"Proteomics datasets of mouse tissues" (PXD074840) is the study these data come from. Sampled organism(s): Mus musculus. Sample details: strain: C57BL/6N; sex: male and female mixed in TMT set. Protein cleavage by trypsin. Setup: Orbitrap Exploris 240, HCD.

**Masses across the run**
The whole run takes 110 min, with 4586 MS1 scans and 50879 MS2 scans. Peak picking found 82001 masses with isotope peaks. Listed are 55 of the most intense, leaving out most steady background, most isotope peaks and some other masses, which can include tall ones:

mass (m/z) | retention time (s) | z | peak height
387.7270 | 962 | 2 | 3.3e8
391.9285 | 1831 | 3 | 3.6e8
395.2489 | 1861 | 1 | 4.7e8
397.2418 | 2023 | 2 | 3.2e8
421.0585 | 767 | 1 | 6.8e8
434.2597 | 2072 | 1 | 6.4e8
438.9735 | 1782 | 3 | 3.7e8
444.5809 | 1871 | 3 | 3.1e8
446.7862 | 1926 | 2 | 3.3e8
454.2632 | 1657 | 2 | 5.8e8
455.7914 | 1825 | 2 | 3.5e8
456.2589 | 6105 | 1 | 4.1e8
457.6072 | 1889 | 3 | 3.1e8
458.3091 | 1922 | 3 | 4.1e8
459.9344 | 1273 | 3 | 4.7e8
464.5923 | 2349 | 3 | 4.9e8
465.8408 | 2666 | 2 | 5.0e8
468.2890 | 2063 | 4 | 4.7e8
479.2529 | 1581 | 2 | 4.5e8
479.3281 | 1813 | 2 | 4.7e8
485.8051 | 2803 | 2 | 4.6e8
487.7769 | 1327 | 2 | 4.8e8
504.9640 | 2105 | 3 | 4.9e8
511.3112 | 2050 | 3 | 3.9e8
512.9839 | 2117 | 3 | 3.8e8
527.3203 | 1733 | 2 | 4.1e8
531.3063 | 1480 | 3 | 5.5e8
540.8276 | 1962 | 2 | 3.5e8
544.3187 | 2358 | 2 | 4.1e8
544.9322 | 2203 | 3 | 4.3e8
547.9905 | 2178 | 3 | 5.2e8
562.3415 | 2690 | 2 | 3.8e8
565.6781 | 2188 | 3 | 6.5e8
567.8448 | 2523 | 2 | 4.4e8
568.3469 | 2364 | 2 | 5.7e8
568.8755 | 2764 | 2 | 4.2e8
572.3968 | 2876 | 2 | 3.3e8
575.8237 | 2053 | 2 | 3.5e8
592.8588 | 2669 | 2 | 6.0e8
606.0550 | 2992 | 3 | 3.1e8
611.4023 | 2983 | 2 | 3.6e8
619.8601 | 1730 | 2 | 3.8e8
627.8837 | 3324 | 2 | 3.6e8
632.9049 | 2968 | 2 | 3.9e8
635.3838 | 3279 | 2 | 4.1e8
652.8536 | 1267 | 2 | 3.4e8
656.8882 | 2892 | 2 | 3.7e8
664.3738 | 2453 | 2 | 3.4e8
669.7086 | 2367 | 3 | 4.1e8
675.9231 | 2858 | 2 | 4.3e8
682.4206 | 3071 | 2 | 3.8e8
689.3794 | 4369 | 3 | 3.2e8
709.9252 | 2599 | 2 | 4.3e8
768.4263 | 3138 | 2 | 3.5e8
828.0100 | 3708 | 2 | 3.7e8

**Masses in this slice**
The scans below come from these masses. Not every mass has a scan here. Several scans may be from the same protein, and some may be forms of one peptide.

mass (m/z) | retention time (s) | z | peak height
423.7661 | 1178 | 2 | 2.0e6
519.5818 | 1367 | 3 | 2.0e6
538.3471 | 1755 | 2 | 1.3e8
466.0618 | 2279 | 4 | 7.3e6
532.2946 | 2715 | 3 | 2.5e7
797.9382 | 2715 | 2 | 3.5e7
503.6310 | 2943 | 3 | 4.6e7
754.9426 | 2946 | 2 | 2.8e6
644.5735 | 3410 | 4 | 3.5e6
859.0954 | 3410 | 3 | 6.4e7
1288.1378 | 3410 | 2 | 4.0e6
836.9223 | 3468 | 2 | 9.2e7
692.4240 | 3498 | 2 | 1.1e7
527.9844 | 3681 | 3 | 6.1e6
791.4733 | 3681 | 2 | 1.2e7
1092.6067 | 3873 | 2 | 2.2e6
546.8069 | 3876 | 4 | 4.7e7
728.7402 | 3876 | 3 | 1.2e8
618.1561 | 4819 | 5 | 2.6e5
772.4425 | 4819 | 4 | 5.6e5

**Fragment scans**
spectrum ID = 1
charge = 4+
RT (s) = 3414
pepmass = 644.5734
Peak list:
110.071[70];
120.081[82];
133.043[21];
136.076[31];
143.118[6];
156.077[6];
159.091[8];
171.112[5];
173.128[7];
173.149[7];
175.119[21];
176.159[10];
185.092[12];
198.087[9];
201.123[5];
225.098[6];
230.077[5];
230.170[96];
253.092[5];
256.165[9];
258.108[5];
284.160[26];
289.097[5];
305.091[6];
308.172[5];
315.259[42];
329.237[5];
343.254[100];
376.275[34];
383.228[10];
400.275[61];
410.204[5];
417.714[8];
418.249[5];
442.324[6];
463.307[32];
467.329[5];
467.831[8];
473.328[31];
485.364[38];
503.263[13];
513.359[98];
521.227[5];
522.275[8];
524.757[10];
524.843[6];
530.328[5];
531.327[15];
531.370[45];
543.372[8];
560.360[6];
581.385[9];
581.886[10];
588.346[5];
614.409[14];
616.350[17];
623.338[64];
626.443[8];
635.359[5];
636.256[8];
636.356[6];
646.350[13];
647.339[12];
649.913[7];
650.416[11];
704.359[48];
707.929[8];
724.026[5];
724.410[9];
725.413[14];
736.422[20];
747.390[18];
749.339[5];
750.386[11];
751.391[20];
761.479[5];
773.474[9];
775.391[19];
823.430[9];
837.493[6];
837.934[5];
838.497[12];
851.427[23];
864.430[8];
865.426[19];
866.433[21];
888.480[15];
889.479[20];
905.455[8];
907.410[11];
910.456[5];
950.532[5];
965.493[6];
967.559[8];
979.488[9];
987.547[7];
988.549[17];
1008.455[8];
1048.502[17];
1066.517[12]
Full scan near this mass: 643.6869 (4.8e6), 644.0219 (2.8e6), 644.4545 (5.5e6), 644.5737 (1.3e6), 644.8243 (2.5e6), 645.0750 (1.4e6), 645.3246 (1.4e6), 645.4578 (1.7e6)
First choice: (tmt)-LC(cam)GSGFQSIVSGC(cam)QEIC(cam)SK(tmt) [very strong, 99%]
Protein: 3-ketoacyl-CoA thiolase, mitochondrial (Acaa2, Q8BWT1)
Peak identities: F immonium 120.081, C(cam) immonium 133.043, whole tag 230.170, internal-C(cam)GS 305.091, a1+ 315.259, b1+ 343.254, y1+ 376.275, y2+ 463.307, y3+ 623.338, b4+ 647.339, b5+ 704.359, y4+ 736.422, a6+ 823.430, b6+ 851.427, b7+ 979.488, b8-H2O+ 1048.502, b8+ 1066.517
Another precursor seems to contribute: (tmt)-EYLDNVQLGHILER [z=3] - y1+ 175.119, b2+ 522.275, y4+ 530.328, b3+ 635.359, y6+ 724.410, b4+ 750.386, y7+ 837.493, b5+ 864.430

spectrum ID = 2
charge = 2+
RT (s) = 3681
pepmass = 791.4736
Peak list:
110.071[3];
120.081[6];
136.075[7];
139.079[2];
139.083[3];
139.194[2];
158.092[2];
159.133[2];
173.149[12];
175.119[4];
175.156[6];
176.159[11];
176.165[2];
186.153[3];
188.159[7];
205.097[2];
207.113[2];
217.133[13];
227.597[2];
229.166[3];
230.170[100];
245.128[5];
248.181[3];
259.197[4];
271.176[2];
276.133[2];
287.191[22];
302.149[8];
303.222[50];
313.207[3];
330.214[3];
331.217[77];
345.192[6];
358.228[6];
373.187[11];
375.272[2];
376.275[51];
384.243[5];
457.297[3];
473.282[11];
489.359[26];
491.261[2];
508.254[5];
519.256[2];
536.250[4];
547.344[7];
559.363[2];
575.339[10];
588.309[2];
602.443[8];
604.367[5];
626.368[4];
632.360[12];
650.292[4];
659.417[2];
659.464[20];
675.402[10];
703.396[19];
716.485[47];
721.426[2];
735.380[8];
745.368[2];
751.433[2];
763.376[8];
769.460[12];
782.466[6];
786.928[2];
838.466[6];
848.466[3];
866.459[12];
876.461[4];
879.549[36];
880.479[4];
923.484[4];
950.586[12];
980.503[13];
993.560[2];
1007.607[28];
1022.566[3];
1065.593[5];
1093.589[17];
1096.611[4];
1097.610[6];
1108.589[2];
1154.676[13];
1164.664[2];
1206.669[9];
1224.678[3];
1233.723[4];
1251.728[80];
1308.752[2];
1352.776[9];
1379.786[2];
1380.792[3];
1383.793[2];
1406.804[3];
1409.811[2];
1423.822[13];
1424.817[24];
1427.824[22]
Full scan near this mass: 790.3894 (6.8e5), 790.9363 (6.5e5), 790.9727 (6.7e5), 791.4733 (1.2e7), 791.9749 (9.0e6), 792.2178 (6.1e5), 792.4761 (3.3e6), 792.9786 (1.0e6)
First choice: (tmt)-TPFGAYGGLLK(tmt) [very strong, 99%]
Protein: 3-ketoacyl-CoA thiolase, mitochondrial (Acaa2, Q8BWT1)
Peak identities: F immonium 120.081, Y immonium 136.075, internal-FG 205.097, internal-PF-CO 217.133, whole tag 230.170, internal-PF 245.128, internal-FGA 276.133, internal-PFG 302.149, a1+ 303.222, b1+ 331.217, internal-PFGA 373.187, y1+ 376.275, y2+ 489.359, internal-PFGAY 536.250, a3+ 547.344, b3+ 575.339, y3+ 602.443, a4+ 604.367, y10++ 626.368, b4+ 632.360, y4+ 659.464, a5+ 675.402, b5+ 703.396, y5+ 716.485, p-H2O++ 782.466, a6+ 838.466, b6+ 866.459, y6+ 879.549, b7+ 923.484, y7+ 950.586, b8+ 980.503, y8+ 1007.607, a9+ 1065.593, b9+ 1093.589, y9+ 1154.676, b10+ 1206.669, y10+ 1251.728

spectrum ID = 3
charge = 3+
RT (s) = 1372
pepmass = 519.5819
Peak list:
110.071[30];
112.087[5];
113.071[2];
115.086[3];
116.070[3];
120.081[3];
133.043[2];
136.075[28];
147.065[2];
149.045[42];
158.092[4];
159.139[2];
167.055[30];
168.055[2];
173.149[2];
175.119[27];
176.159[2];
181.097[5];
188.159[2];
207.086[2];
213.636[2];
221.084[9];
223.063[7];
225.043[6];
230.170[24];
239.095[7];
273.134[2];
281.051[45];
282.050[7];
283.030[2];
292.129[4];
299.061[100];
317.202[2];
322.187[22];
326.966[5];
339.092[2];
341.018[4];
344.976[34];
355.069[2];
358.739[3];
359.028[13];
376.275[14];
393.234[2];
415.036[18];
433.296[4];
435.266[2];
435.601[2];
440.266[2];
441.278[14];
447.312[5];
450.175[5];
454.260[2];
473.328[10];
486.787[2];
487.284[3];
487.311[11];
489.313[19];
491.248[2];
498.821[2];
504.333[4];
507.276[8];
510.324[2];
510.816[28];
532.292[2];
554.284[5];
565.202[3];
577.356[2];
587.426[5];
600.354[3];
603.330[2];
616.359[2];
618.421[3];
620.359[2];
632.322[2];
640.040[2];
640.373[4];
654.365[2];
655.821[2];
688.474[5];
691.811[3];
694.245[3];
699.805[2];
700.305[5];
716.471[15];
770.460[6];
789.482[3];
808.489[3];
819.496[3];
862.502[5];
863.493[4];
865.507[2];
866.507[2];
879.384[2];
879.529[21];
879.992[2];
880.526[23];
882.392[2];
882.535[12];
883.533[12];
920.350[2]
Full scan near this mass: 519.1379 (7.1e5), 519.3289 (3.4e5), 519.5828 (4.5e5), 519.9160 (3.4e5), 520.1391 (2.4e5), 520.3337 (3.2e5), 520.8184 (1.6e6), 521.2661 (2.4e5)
First choice: (tmt)-YNISREDC(cam)DR [strong, 90%]
Protein: 3-ketoacyl-CoA thiolase, mitochondrial (Acaa2, Q8BWT1)
Peak identities: R-NH3 immonium 112.087, C(cam) immonium 133.043, Y immonium 136.075, y1-NH3+ 158.092, y1+ 175.119, whole tag 230.170, b1+ 393.234, y3+ 450.175, b2+ 507.276, b7++ 554.284, y4+ 565.202, b3-NH3+ 603.330, b3+ 620.359, b9++ 691.811, y5+ 694.245, b5+ 863.493, y7-NH3+ 920.350

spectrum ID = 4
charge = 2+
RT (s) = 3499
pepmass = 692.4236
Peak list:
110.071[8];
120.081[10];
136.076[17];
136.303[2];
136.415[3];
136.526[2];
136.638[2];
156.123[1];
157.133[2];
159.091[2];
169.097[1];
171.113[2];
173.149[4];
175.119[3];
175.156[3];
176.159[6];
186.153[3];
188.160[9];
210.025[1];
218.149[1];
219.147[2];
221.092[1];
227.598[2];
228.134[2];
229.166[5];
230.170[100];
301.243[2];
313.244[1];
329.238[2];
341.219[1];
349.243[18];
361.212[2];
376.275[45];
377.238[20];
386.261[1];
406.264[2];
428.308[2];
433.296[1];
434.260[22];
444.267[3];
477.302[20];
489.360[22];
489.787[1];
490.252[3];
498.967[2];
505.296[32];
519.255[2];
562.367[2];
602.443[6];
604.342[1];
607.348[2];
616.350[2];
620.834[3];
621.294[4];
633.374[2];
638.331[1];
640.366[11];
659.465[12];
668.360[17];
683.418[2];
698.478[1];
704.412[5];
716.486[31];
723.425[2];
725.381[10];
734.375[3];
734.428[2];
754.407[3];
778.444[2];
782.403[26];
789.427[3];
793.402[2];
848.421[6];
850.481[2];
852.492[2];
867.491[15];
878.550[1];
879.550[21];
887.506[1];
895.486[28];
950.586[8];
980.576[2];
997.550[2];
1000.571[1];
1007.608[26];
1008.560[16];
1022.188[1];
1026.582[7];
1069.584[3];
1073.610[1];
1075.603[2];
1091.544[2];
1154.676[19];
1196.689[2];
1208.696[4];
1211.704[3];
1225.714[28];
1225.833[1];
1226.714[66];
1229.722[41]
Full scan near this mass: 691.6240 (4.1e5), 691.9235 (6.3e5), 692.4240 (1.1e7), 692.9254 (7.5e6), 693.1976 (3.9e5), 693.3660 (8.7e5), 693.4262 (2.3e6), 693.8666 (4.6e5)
Relative to scan 2, the neutral mass is about 198.10 Da lighter. Shared peaks include that scan's y1+, y2+, y3+, y4+, y5+, y6+, y7+ and y8+. Moved by the same mass: scan 2's b3+ to 377.238 (b1+ here), b4+ to 434.260 (b2+ here), b5+ to 505.296 (b3+ here), b6+ to 668.360 (b4+ here), b7+ to 725.381 (b5+ here).
First choice: (tmt)-FGAYGGLLK(tmt) [very strong, 99%]
Protein: 3-ketoacyl-CoA thiolase, mitochondrial (Acaa2, Q8BWT1)
Peak identities: F immonium 120.081, Y immonium 136.076, internal-GL 171.113, internal-YG 221.092, internal-GGL 228.134, whole tag 230.170, internal-GGLL 341.219, a1+ 349.243, y1+ 376.275, b1+ 377.238, a2+ 406.264, b2+ 434.260, a3+ 477.302, y2+ 489.360, b3+ 505.296, y3+ 602.443, a4+ 640.366, y4+ 659.465, b4+ 668.360, p-H2O++ 683.418, y5+ 716.486, b5+ 725.381, a6+ 754.407, b6+ 782.403, a7+ 867.491, y6+ 879.550, b7+ 895.486, y7+ 950.586, y8+ 1007.608

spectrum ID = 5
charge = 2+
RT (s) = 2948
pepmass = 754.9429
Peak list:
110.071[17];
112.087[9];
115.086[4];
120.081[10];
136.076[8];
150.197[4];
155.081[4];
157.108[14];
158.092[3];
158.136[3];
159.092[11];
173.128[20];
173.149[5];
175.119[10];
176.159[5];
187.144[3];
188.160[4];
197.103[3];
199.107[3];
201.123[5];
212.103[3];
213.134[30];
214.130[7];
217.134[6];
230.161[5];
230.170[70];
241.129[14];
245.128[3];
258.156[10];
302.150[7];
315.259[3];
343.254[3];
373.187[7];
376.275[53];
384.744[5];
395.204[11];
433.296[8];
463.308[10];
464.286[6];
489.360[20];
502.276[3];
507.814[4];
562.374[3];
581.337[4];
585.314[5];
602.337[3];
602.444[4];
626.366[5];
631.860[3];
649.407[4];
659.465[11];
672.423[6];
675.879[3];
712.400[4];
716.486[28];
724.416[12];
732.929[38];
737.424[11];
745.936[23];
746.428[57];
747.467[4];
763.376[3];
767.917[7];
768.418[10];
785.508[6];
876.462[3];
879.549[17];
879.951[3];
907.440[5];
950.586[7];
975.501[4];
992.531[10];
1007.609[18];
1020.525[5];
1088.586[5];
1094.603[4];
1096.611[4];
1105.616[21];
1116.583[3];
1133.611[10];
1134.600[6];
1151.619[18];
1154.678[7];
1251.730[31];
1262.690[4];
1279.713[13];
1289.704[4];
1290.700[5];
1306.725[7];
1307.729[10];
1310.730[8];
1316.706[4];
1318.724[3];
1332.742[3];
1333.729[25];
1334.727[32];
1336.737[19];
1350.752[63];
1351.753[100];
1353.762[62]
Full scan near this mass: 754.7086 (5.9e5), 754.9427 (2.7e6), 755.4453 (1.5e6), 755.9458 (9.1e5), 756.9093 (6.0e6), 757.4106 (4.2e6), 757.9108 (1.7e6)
Relative to scan 2, this peptide measures about 73.06 Da lighter. The peaks in common include scan 2's y4+, y5+, y6+, y7+, y8+, y9+, y10+ and y10++. Moved by the same mass: that scan's b1+ to 258.156 (b2+ here), b3+ to 502.276 (b4+ here), b8+ to 907.440 (b9+ here), b9+ to 1020.525 (b10+ here), b10+ to 1133.611 (b11+ here).
First choice: RTPFGAYGGLLK(tmt) [very strong, 99%]
Protein: 3-ketoacyl-CoA thiolase, mitochondrial (Acaa2, Q8BWT1)
Peak identities: R-NH3 immonium 112.087, F immonium 120.081, Y immonium 136.076, a2+ 230.161, whole tag 230.170, b2-NH3+ 241.129, b2+ 258.156, internal-PFG 302.150, internal-PFGA 373.187, y1+ 376.275, y2+ 489.360, b4+ 502.276, y3+ 602.444, y10++ 626.366, y4+ 659.465, y5+ 716.486, p-H2O++ 745.936, p-NH3++ 746.428, y6+ 879.549, b9+ 907.440, y7+ 950.586, a10+ 992.531, y8+ 1007.609, b10+ 1020.525, a11+ 1105.616, b11-NH3+ 1116.583, b11+ 1133.611, y9+ 1154.678, y10+ 1251.730

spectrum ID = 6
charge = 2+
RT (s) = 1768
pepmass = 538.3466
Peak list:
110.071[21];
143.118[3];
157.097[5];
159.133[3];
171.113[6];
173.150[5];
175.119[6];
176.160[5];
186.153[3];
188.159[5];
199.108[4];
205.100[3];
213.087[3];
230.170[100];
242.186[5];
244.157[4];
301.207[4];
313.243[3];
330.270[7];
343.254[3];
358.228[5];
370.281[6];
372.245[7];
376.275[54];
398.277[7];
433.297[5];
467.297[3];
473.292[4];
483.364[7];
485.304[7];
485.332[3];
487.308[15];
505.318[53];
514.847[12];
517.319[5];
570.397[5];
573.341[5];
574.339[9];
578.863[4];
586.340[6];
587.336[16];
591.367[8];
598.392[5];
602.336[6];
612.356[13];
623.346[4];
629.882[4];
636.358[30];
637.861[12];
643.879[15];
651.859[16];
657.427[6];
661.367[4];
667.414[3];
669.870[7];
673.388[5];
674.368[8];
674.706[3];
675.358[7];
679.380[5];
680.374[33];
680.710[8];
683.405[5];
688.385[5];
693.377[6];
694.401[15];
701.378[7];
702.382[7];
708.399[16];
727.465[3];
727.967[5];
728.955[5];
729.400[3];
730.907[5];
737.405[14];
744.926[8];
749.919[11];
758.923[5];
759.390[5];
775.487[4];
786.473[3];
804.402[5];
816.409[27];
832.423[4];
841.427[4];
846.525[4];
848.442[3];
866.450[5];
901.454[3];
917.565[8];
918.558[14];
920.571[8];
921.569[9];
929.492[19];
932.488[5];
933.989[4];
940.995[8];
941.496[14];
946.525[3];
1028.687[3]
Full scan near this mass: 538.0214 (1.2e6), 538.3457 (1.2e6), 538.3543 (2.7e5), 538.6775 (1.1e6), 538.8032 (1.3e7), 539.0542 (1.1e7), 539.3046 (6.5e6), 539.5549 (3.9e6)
First choice: (tmt)-AALSAGK(tmt) [strong, 90%]
Protein: 3-ketoacyl-CoA thiolase, mitochondrial (Acaa2, Q8BWT1) (or a close relative)
Peak identities: whole tag 230.170, b1+ 301.207, b2+ 372.245, y1+ 376.275, y2+ 433.297, b3+ 485.332, y3-NH3+ 487.308, y4-NH3+ 574.339, y4+ 591.367, y6+ 775.487

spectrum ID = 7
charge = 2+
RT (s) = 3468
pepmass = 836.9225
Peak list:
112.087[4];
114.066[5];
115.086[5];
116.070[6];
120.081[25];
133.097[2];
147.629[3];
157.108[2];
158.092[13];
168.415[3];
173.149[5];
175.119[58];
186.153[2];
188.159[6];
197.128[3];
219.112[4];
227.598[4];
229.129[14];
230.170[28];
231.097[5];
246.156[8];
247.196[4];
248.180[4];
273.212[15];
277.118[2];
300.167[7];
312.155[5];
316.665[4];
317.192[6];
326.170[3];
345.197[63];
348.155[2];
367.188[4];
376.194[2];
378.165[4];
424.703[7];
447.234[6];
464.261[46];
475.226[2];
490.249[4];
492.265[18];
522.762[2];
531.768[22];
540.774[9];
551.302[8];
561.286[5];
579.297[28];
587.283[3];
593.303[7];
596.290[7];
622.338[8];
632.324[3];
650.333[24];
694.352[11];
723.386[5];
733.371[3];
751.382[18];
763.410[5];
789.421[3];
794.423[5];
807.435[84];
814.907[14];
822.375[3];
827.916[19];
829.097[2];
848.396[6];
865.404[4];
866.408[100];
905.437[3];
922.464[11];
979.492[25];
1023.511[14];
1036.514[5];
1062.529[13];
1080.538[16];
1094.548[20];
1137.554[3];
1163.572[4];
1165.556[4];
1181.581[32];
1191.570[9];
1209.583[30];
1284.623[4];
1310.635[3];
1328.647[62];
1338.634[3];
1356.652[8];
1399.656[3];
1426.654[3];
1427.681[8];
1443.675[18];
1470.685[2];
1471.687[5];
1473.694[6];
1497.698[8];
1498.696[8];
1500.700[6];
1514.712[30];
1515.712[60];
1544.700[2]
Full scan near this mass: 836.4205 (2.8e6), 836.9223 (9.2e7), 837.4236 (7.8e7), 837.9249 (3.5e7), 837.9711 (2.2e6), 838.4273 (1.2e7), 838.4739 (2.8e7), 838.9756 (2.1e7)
First choice: (tmt)-DFSATDLTEFAAR [very strong, 99%]
Protein: 3-ketoacyl-CoA thiolase, mitochondrial (Acaa2, Q8BWT1)
Peak identities: R-NH3 immonium 112.087, F immonium 120.081, y1-H2O+ 157.108, y1-NH3+ 158.092, y1+ 175.119, internal-FA 219.112, y2-NH3+ 229.129, whole tag 230.170, internal-TE 231.097, y2+ 246.156, internal-EF 277.118, y3-NH3+ 300.167, y3+ 317.192, b1+ 345.197, internal-EFA 348.155, internal-TEF 378.165, y4-NH3+ 447.234, y4+ 464.261, b2+ 492.265, a3+ 551.302, b3-H2O+ 561.286, b3+ 579.297, y5+ 593.303, a4+ 622.338, b4-H2O+ 632.324, b4+ 650.333, y6+ 694.352, a5+ 723.386, b5-H2O+ 733.371, b5+ 751.382, y7-H2O+ 789.421, y7+ 807.435, p-H2O++ 827.916, b6-H2O+ 848.396, b6+ 866.408, y8-NH3+ 905.437, y8+ 922.464, b7+ 979.492, y9+ 1023.511, b8-H2O+ 1062.529, b8+ 1080.538, y10+ 1094.548, y11-H2O+ 1163.572, y11+ 1181.581, b9-H2O+ 1191.570, b9+ 1209.583, y12-H2O+ 1310.635, y12+ 1328.647, b10-H2O+ 1338.634, b10+ 1356.652, b11+ 1427.681

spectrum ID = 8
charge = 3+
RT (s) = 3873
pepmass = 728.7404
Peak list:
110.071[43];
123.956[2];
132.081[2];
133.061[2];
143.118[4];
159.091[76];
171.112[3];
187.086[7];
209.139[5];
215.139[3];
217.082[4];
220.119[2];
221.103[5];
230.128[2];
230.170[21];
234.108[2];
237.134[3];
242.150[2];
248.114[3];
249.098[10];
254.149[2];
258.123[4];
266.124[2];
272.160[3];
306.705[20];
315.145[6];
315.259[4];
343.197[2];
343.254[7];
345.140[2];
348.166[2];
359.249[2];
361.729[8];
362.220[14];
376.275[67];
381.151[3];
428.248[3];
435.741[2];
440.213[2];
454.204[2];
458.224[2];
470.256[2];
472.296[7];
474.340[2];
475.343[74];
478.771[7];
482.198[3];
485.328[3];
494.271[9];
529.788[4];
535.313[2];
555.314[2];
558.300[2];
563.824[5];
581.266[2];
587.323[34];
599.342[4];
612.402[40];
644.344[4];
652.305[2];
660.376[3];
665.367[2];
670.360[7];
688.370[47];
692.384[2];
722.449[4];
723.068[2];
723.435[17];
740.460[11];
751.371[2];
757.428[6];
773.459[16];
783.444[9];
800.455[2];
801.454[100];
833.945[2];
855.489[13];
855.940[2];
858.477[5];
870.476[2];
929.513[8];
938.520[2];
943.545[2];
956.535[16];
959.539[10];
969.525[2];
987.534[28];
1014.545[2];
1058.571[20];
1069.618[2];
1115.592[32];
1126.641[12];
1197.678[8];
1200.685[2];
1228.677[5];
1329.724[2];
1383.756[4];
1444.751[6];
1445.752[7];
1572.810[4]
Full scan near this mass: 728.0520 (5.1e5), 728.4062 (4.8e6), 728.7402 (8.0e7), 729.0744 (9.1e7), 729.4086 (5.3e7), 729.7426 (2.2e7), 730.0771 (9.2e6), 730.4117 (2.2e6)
First choice: (tmt)-LEDTLWAGLTDQHVK(tmt) [very strong, 99%]
Protein: 3-ketoacyl-CoA thiolase, mitochondrial (Acaa2, Q8BWT1)
Peak identities: H immonium 110.071, internal-GL-CO 143.118, W immonium 159.091, internal-GL 171.112, internal-HV-CO 209.139, internal-TL 215.139, internal-DT 217.082, internal-WA-CO 230.128, whole tag 230.170, internal-HV 237.134, internal-AGL 242.150, internal-GLT-H2O 254.149, internal-WA 258.123, internal-QH 266.124, internal-GLT 272.160, y3++ 306.705, internal-WAG 315.145, a1+ 315.259, internal-AGLT 343.197, b1+ 343.254, internal-TDQ 345.140, y1-NH3+ 359.249, y4-NH3++ 362.220, y1+ 376.275, internal-DQH 381.151, y5++ 428.248, internal-LTDQ 458.224, y6-NH3++ 470.256, b2+ 472.296, y2+ 475.343, y6++ 478.771, internal-TDQH 482.198, y7++ 535.313, y8-NH3++ 555.314, y8++ 563.824, b3+ 587.323, y9++ 599.342, y3+ 612.402, a4+ 660.376, b4-H2O+ 670.360, b4+ 688.370, y10++ 692.384, y4-H2O+ 722.449, p-NH3+++ 723.068, y4-NH3+ 723.435, y4+ 740.460, a5+ 773.459, b5-H2O+ 783.444, b5+ 801.454, y5+ 855.489, y6-H2O+ 938.520, y6+ 956.535, a6+ 959.539, b6-H2O+ 969.525, b6+ 987.534, b7+ 1058.571, y7+ 1069.618, b8+ 1115.592, y8+ 1126.641, y9+ 1197.678, a9+ 1200.685, b9+ 1228.677, b10+ 1329.724, y10+ 1383.756, b11+ 1444.751, b11+ isotope 1445.752, b12+ 1572.810

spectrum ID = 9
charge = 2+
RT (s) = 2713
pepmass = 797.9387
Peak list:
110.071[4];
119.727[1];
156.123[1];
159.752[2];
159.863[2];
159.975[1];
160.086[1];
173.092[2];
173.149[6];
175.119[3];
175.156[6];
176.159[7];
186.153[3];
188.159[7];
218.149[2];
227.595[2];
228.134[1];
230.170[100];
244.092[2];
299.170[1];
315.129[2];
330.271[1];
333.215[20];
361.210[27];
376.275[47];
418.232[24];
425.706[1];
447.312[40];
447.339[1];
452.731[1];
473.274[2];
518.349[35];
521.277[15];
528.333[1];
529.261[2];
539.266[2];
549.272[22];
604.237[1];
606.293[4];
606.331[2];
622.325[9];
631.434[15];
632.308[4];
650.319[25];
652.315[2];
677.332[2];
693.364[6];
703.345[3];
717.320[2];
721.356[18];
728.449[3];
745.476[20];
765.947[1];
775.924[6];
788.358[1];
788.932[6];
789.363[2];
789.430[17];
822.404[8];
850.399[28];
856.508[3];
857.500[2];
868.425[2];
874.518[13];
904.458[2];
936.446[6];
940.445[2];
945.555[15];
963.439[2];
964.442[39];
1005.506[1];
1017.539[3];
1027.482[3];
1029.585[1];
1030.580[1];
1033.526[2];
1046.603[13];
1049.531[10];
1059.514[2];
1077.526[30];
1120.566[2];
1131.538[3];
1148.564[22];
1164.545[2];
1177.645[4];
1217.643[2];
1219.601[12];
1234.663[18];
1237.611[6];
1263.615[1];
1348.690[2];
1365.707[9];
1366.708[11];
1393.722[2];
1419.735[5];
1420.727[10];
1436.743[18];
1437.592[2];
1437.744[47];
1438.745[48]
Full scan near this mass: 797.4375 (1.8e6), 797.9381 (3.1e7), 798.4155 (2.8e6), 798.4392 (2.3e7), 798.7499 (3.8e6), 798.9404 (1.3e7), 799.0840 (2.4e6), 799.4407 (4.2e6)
First choice: (tmt)-MGMTAENLAAK(tmt) [very strong, 99%]
Protein: 3-ketoacyl-CoA thiolase, mitochondrial (Acaa2, Q8BWT1)
Peak identities: internal-TA 173.092, internal-NL 228.134, whole tag 230.170, internal-EN 244.092, internal-NLA 299.170, internal-AEN 315.129, a1+ 333.215, b1+ 361.210, y1+ 376.275, b2+ 418.232, y2+ 447.312, y3+ 518.349, a3+ 521.277, b3+ 549.272, a4+ 622.325, y4+ 631.434, b4-H2O+ 632.308, b4+ 650.319, a5+ 693.364, b5-H2O+ 703.345, b5+ 721.356, y5-NH3+ 728.449, y5+ 745.476, p-H2O++ 788.932, p-NH3++ 789.430, a6+ 822.404, b6+ 850.399, y6-H2O+ 856.508, y6+ 874.518, a7+ 936.446, y7+ 945.555, b7+ 964.442, y8-NH3+ 1029.585, y8-NH3+ isotope 1030.580, y8+ 1046.603, a8+ 1049.531, b8-H2O+ 1059.514, b8+ 1077.526, a9+ 1120.566, b9-NH3+ 1131.538, b9+ 1148.564, y9+ 1177.645, y10-NH3+ 1217.643, b10+ 1219.601, y10+ 1234.663

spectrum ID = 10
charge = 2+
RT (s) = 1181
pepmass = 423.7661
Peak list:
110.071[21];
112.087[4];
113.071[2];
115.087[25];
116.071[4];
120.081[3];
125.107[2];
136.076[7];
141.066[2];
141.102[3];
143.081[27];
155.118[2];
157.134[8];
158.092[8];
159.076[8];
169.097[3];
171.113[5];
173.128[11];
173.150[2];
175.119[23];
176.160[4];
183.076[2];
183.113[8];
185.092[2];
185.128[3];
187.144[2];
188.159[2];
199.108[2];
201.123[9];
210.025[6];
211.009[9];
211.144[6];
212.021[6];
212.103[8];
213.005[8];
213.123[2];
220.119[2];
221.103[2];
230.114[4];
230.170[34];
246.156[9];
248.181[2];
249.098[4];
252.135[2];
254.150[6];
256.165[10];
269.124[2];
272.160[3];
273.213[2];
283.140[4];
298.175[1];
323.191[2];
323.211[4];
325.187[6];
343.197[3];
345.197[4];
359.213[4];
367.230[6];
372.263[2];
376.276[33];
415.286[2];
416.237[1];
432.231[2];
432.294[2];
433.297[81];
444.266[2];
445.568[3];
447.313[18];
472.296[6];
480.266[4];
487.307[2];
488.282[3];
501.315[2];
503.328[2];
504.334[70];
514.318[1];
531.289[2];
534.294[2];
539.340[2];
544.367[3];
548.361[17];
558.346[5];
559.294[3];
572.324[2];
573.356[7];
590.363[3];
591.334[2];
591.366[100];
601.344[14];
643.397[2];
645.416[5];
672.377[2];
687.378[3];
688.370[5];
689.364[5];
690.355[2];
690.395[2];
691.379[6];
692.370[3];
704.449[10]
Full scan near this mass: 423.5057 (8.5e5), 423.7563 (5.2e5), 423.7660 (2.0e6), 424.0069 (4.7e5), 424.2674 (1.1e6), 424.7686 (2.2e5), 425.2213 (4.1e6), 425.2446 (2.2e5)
Against scan 6, the neutral mass is about 229.16 Da lighter. The peaks in common include scan 6's y1+, y2+ and y4+. Shifted by that mass: scan 6's b2+ to 143.081, b3+ to 256.165.
First choice: AALSAGK(tmt) [strong, 95%]
Protein: 3-ketoacyl-CoA thiolase, mitochondrial (Acaa2, Q8BWT1) (or a close relative)
Peak identities: a2+ 115.087, internal-SA-H2O 141.066, b2+ 143.081, internal-AL-CO 157.134, internal-SA 159.076, internal-LS-CO 173.128, internal-LS-H2O 183.113, internal-AL 185.128, internal-LS 201.123, whole tag 230.170, internal-ALS-H2O 254.150, b3+ 256.165, internal-ALS 272.160, b4-H2O+ 325.187, b4+ 343.197, y1+ 376.276, y2-H2O+ 415.286, y2+ 433.297, y3-NH3+ 487.307, y3+ 504.334, y4-H2O+ 573.356, y4+ 591.366, y5+ 704.449

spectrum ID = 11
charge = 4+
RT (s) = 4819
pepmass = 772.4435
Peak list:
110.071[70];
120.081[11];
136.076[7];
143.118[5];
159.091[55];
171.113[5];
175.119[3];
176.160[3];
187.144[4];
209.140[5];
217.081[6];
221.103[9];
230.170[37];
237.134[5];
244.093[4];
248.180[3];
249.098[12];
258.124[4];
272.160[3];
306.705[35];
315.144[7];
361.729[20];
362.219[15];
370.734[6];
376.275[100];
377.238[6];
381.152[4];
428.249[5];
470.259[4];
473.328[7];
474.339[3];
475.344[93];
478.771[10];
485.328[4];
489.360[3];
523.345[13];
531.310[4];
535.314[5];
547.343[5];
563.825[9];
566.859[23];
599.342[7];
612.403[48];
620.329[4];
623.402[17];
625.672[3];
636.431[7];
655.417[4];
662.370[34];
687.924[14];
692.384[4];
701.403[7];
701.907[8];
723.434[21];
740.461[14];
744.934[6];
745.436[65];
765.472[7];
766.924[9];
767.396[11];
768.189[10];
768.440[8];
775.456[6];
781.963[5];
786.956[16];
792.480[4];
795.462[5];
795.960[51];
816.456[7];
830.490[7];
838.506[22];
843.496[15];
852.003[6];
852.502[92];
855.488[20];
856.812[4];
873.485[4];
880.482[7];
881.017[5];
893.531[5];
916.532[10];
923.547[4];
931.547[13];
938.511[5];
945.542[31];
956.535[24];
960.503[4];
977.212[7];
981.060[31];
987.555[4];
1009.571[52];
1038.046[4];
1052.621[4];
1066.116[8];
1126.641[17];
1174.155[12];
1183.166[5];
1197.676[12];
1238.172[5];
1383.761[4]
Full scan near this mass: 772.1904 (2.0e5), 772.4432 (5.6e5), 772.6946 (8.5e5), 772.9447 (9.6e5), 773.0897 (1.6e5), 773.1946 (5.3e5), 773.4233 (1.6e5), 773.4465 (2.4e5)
Compared with scan 8, this peptide measures about 902.55 Da heavier. Shared peaks include that scan's y6++, y7++, y8+, y8++, y9+, y9++, y10+ and y10++.
First choice: (tmt)-FGLDLK(tmt)LEDTLWAGLTDQHVK(tmt) [very strong, 99%]
Protein: 3-ketoacyl-CoA thiolase, mitochondrial (Acaa2, Q8BWT1)
Peak identities: H immonium 110.071, F immonium 120.081, internal-GL-CO 143.118, W immonium 159.091, internal-GL 171.113, internal-HV-CO 209.140, internal-DT 217.081, whole tag 230.170, internal-HV 237.134, internal-DQ 244.093, internal-WA 258.124, internal-GLT 272.160, y3++ 306.705, internal-WAG 315.144, y4-NH3++ 362.219, y4++ 370.734, y1+ 376.275, b1+ 377.238, internal-DQH 381.152, y5++ 428.249, y6-NH3++ 470.259, y2+ 475.344, y6++ 478.771, y7++ 535.314, b3+ 547.343, y8++ 563.825, b6++ 566.859, y9++ 599.342, y3+ 612.403, b7++ 623.402, b4+ 662.370, b8++ 687.924, y10++ 692.384, y4-NH3+ 723.434, y4+ 740.461, b9++ 745.436, p-NH3++++ 768.189, p-NH3++++ isotope 768.440, b5+ 775.456, b10-H2O++ 786.956, b10++ 795.960, b11-H2O++ 843.496, b11++ 852.502, y5+ 855.488, b12++ 945.542, y6+ 956.535, b13++ 981.060, b14++ 1009.571, b15++ 1066.116, y8+ 1126.641, b17++ 1174.155, y9+ 1197.676, b18++ 1238.172, y10+ 1383.761

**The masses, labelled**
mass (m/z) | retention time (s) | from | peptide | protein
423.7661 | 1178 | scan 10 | AALSAGK(tmt) | Acaa2 (or a close relative)
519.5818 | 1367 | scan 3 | (tmt)-YNISREDC(cam)DR | Acaa2
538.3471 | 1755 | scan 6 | (tmt)-AALSAGK(tmt) | Acaa2 (or a close relative)
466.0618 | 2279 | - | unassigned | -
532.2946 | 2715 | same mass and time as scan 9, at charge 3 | (tmt)-MGMTAENLAAK(tmt) | Acaa2
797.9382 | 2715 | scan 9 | (tmt)-MGMTAENLAAK(tmt) | Acaa2
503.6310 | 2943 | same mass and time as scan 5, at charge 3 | RTPFGAYGGLLK(tmt) | Acaa2
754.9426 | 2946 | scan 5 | RTPFGAYGGLLK(tmt) | Acaa2
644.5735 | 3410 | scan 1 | (tmt)-LC(cam)GSGFQSIVSGC(cam)QEIC(cam)SK(tmt) | Acaa2
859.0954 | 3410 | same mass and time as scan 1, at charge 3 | (tmt)-LC(cam)GSGFQSIVSGC(cam)QEIC(cam)SK(tmt) | Acaa2
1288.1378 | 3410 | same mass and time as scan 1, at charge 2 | (tmt)-LC(cam)GSGFQSIVSGC(cam)QEIC(cam)SK(tmt) | Acaa2
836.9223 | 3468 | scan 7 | (tmt)-DFSATDLTEFAAR | Acaa2
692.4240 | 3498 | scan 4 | (tmt)-FGAYGGLLK(tmt) | Acaa2
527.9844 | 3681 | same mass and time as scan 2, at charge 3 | (tmt)-TPFGAYGGLLK(tmt) | Acaa2
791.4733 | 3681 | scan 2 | (tmt)-TPFGAYGGLLK(tmt) | Acaa2
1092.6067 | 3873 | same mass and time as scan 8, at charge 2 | (tmt)-LEDTLWAGLTDQHVK(tmt) | Acaa2
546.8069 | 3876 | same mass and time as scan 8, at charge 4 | (tmt)-LEDTLWAGLTDQHVK(tmt) | Acaa2
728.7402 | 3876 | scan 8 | (tmt)-LEDTLWAGLTDQHVK(tmt) | Acaa2
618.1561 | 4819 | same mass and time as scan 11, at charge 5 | (tmt)-FGLDLK(tmt)LEDTLWAGLTDQHVK(tmt) | Acaa2
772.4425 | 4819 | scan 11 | (tmt)-FGLDLK(tmt)LEDTLWAGLTDQHVK(tmt) | Acaa2

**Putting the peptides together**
- Scans 1, 2, 3, 4, 5, 6, 7, 8, 9, 10 and 11: 10 peptides of 3-ketoacyl-CoA thiolase, mitochondrial (Acaa2, Q8BWT1). These scans cover residues 14-45, 91-109, 138-158 and 161-181 of its 397 residues. 1 of the peptides could also come from a close relative.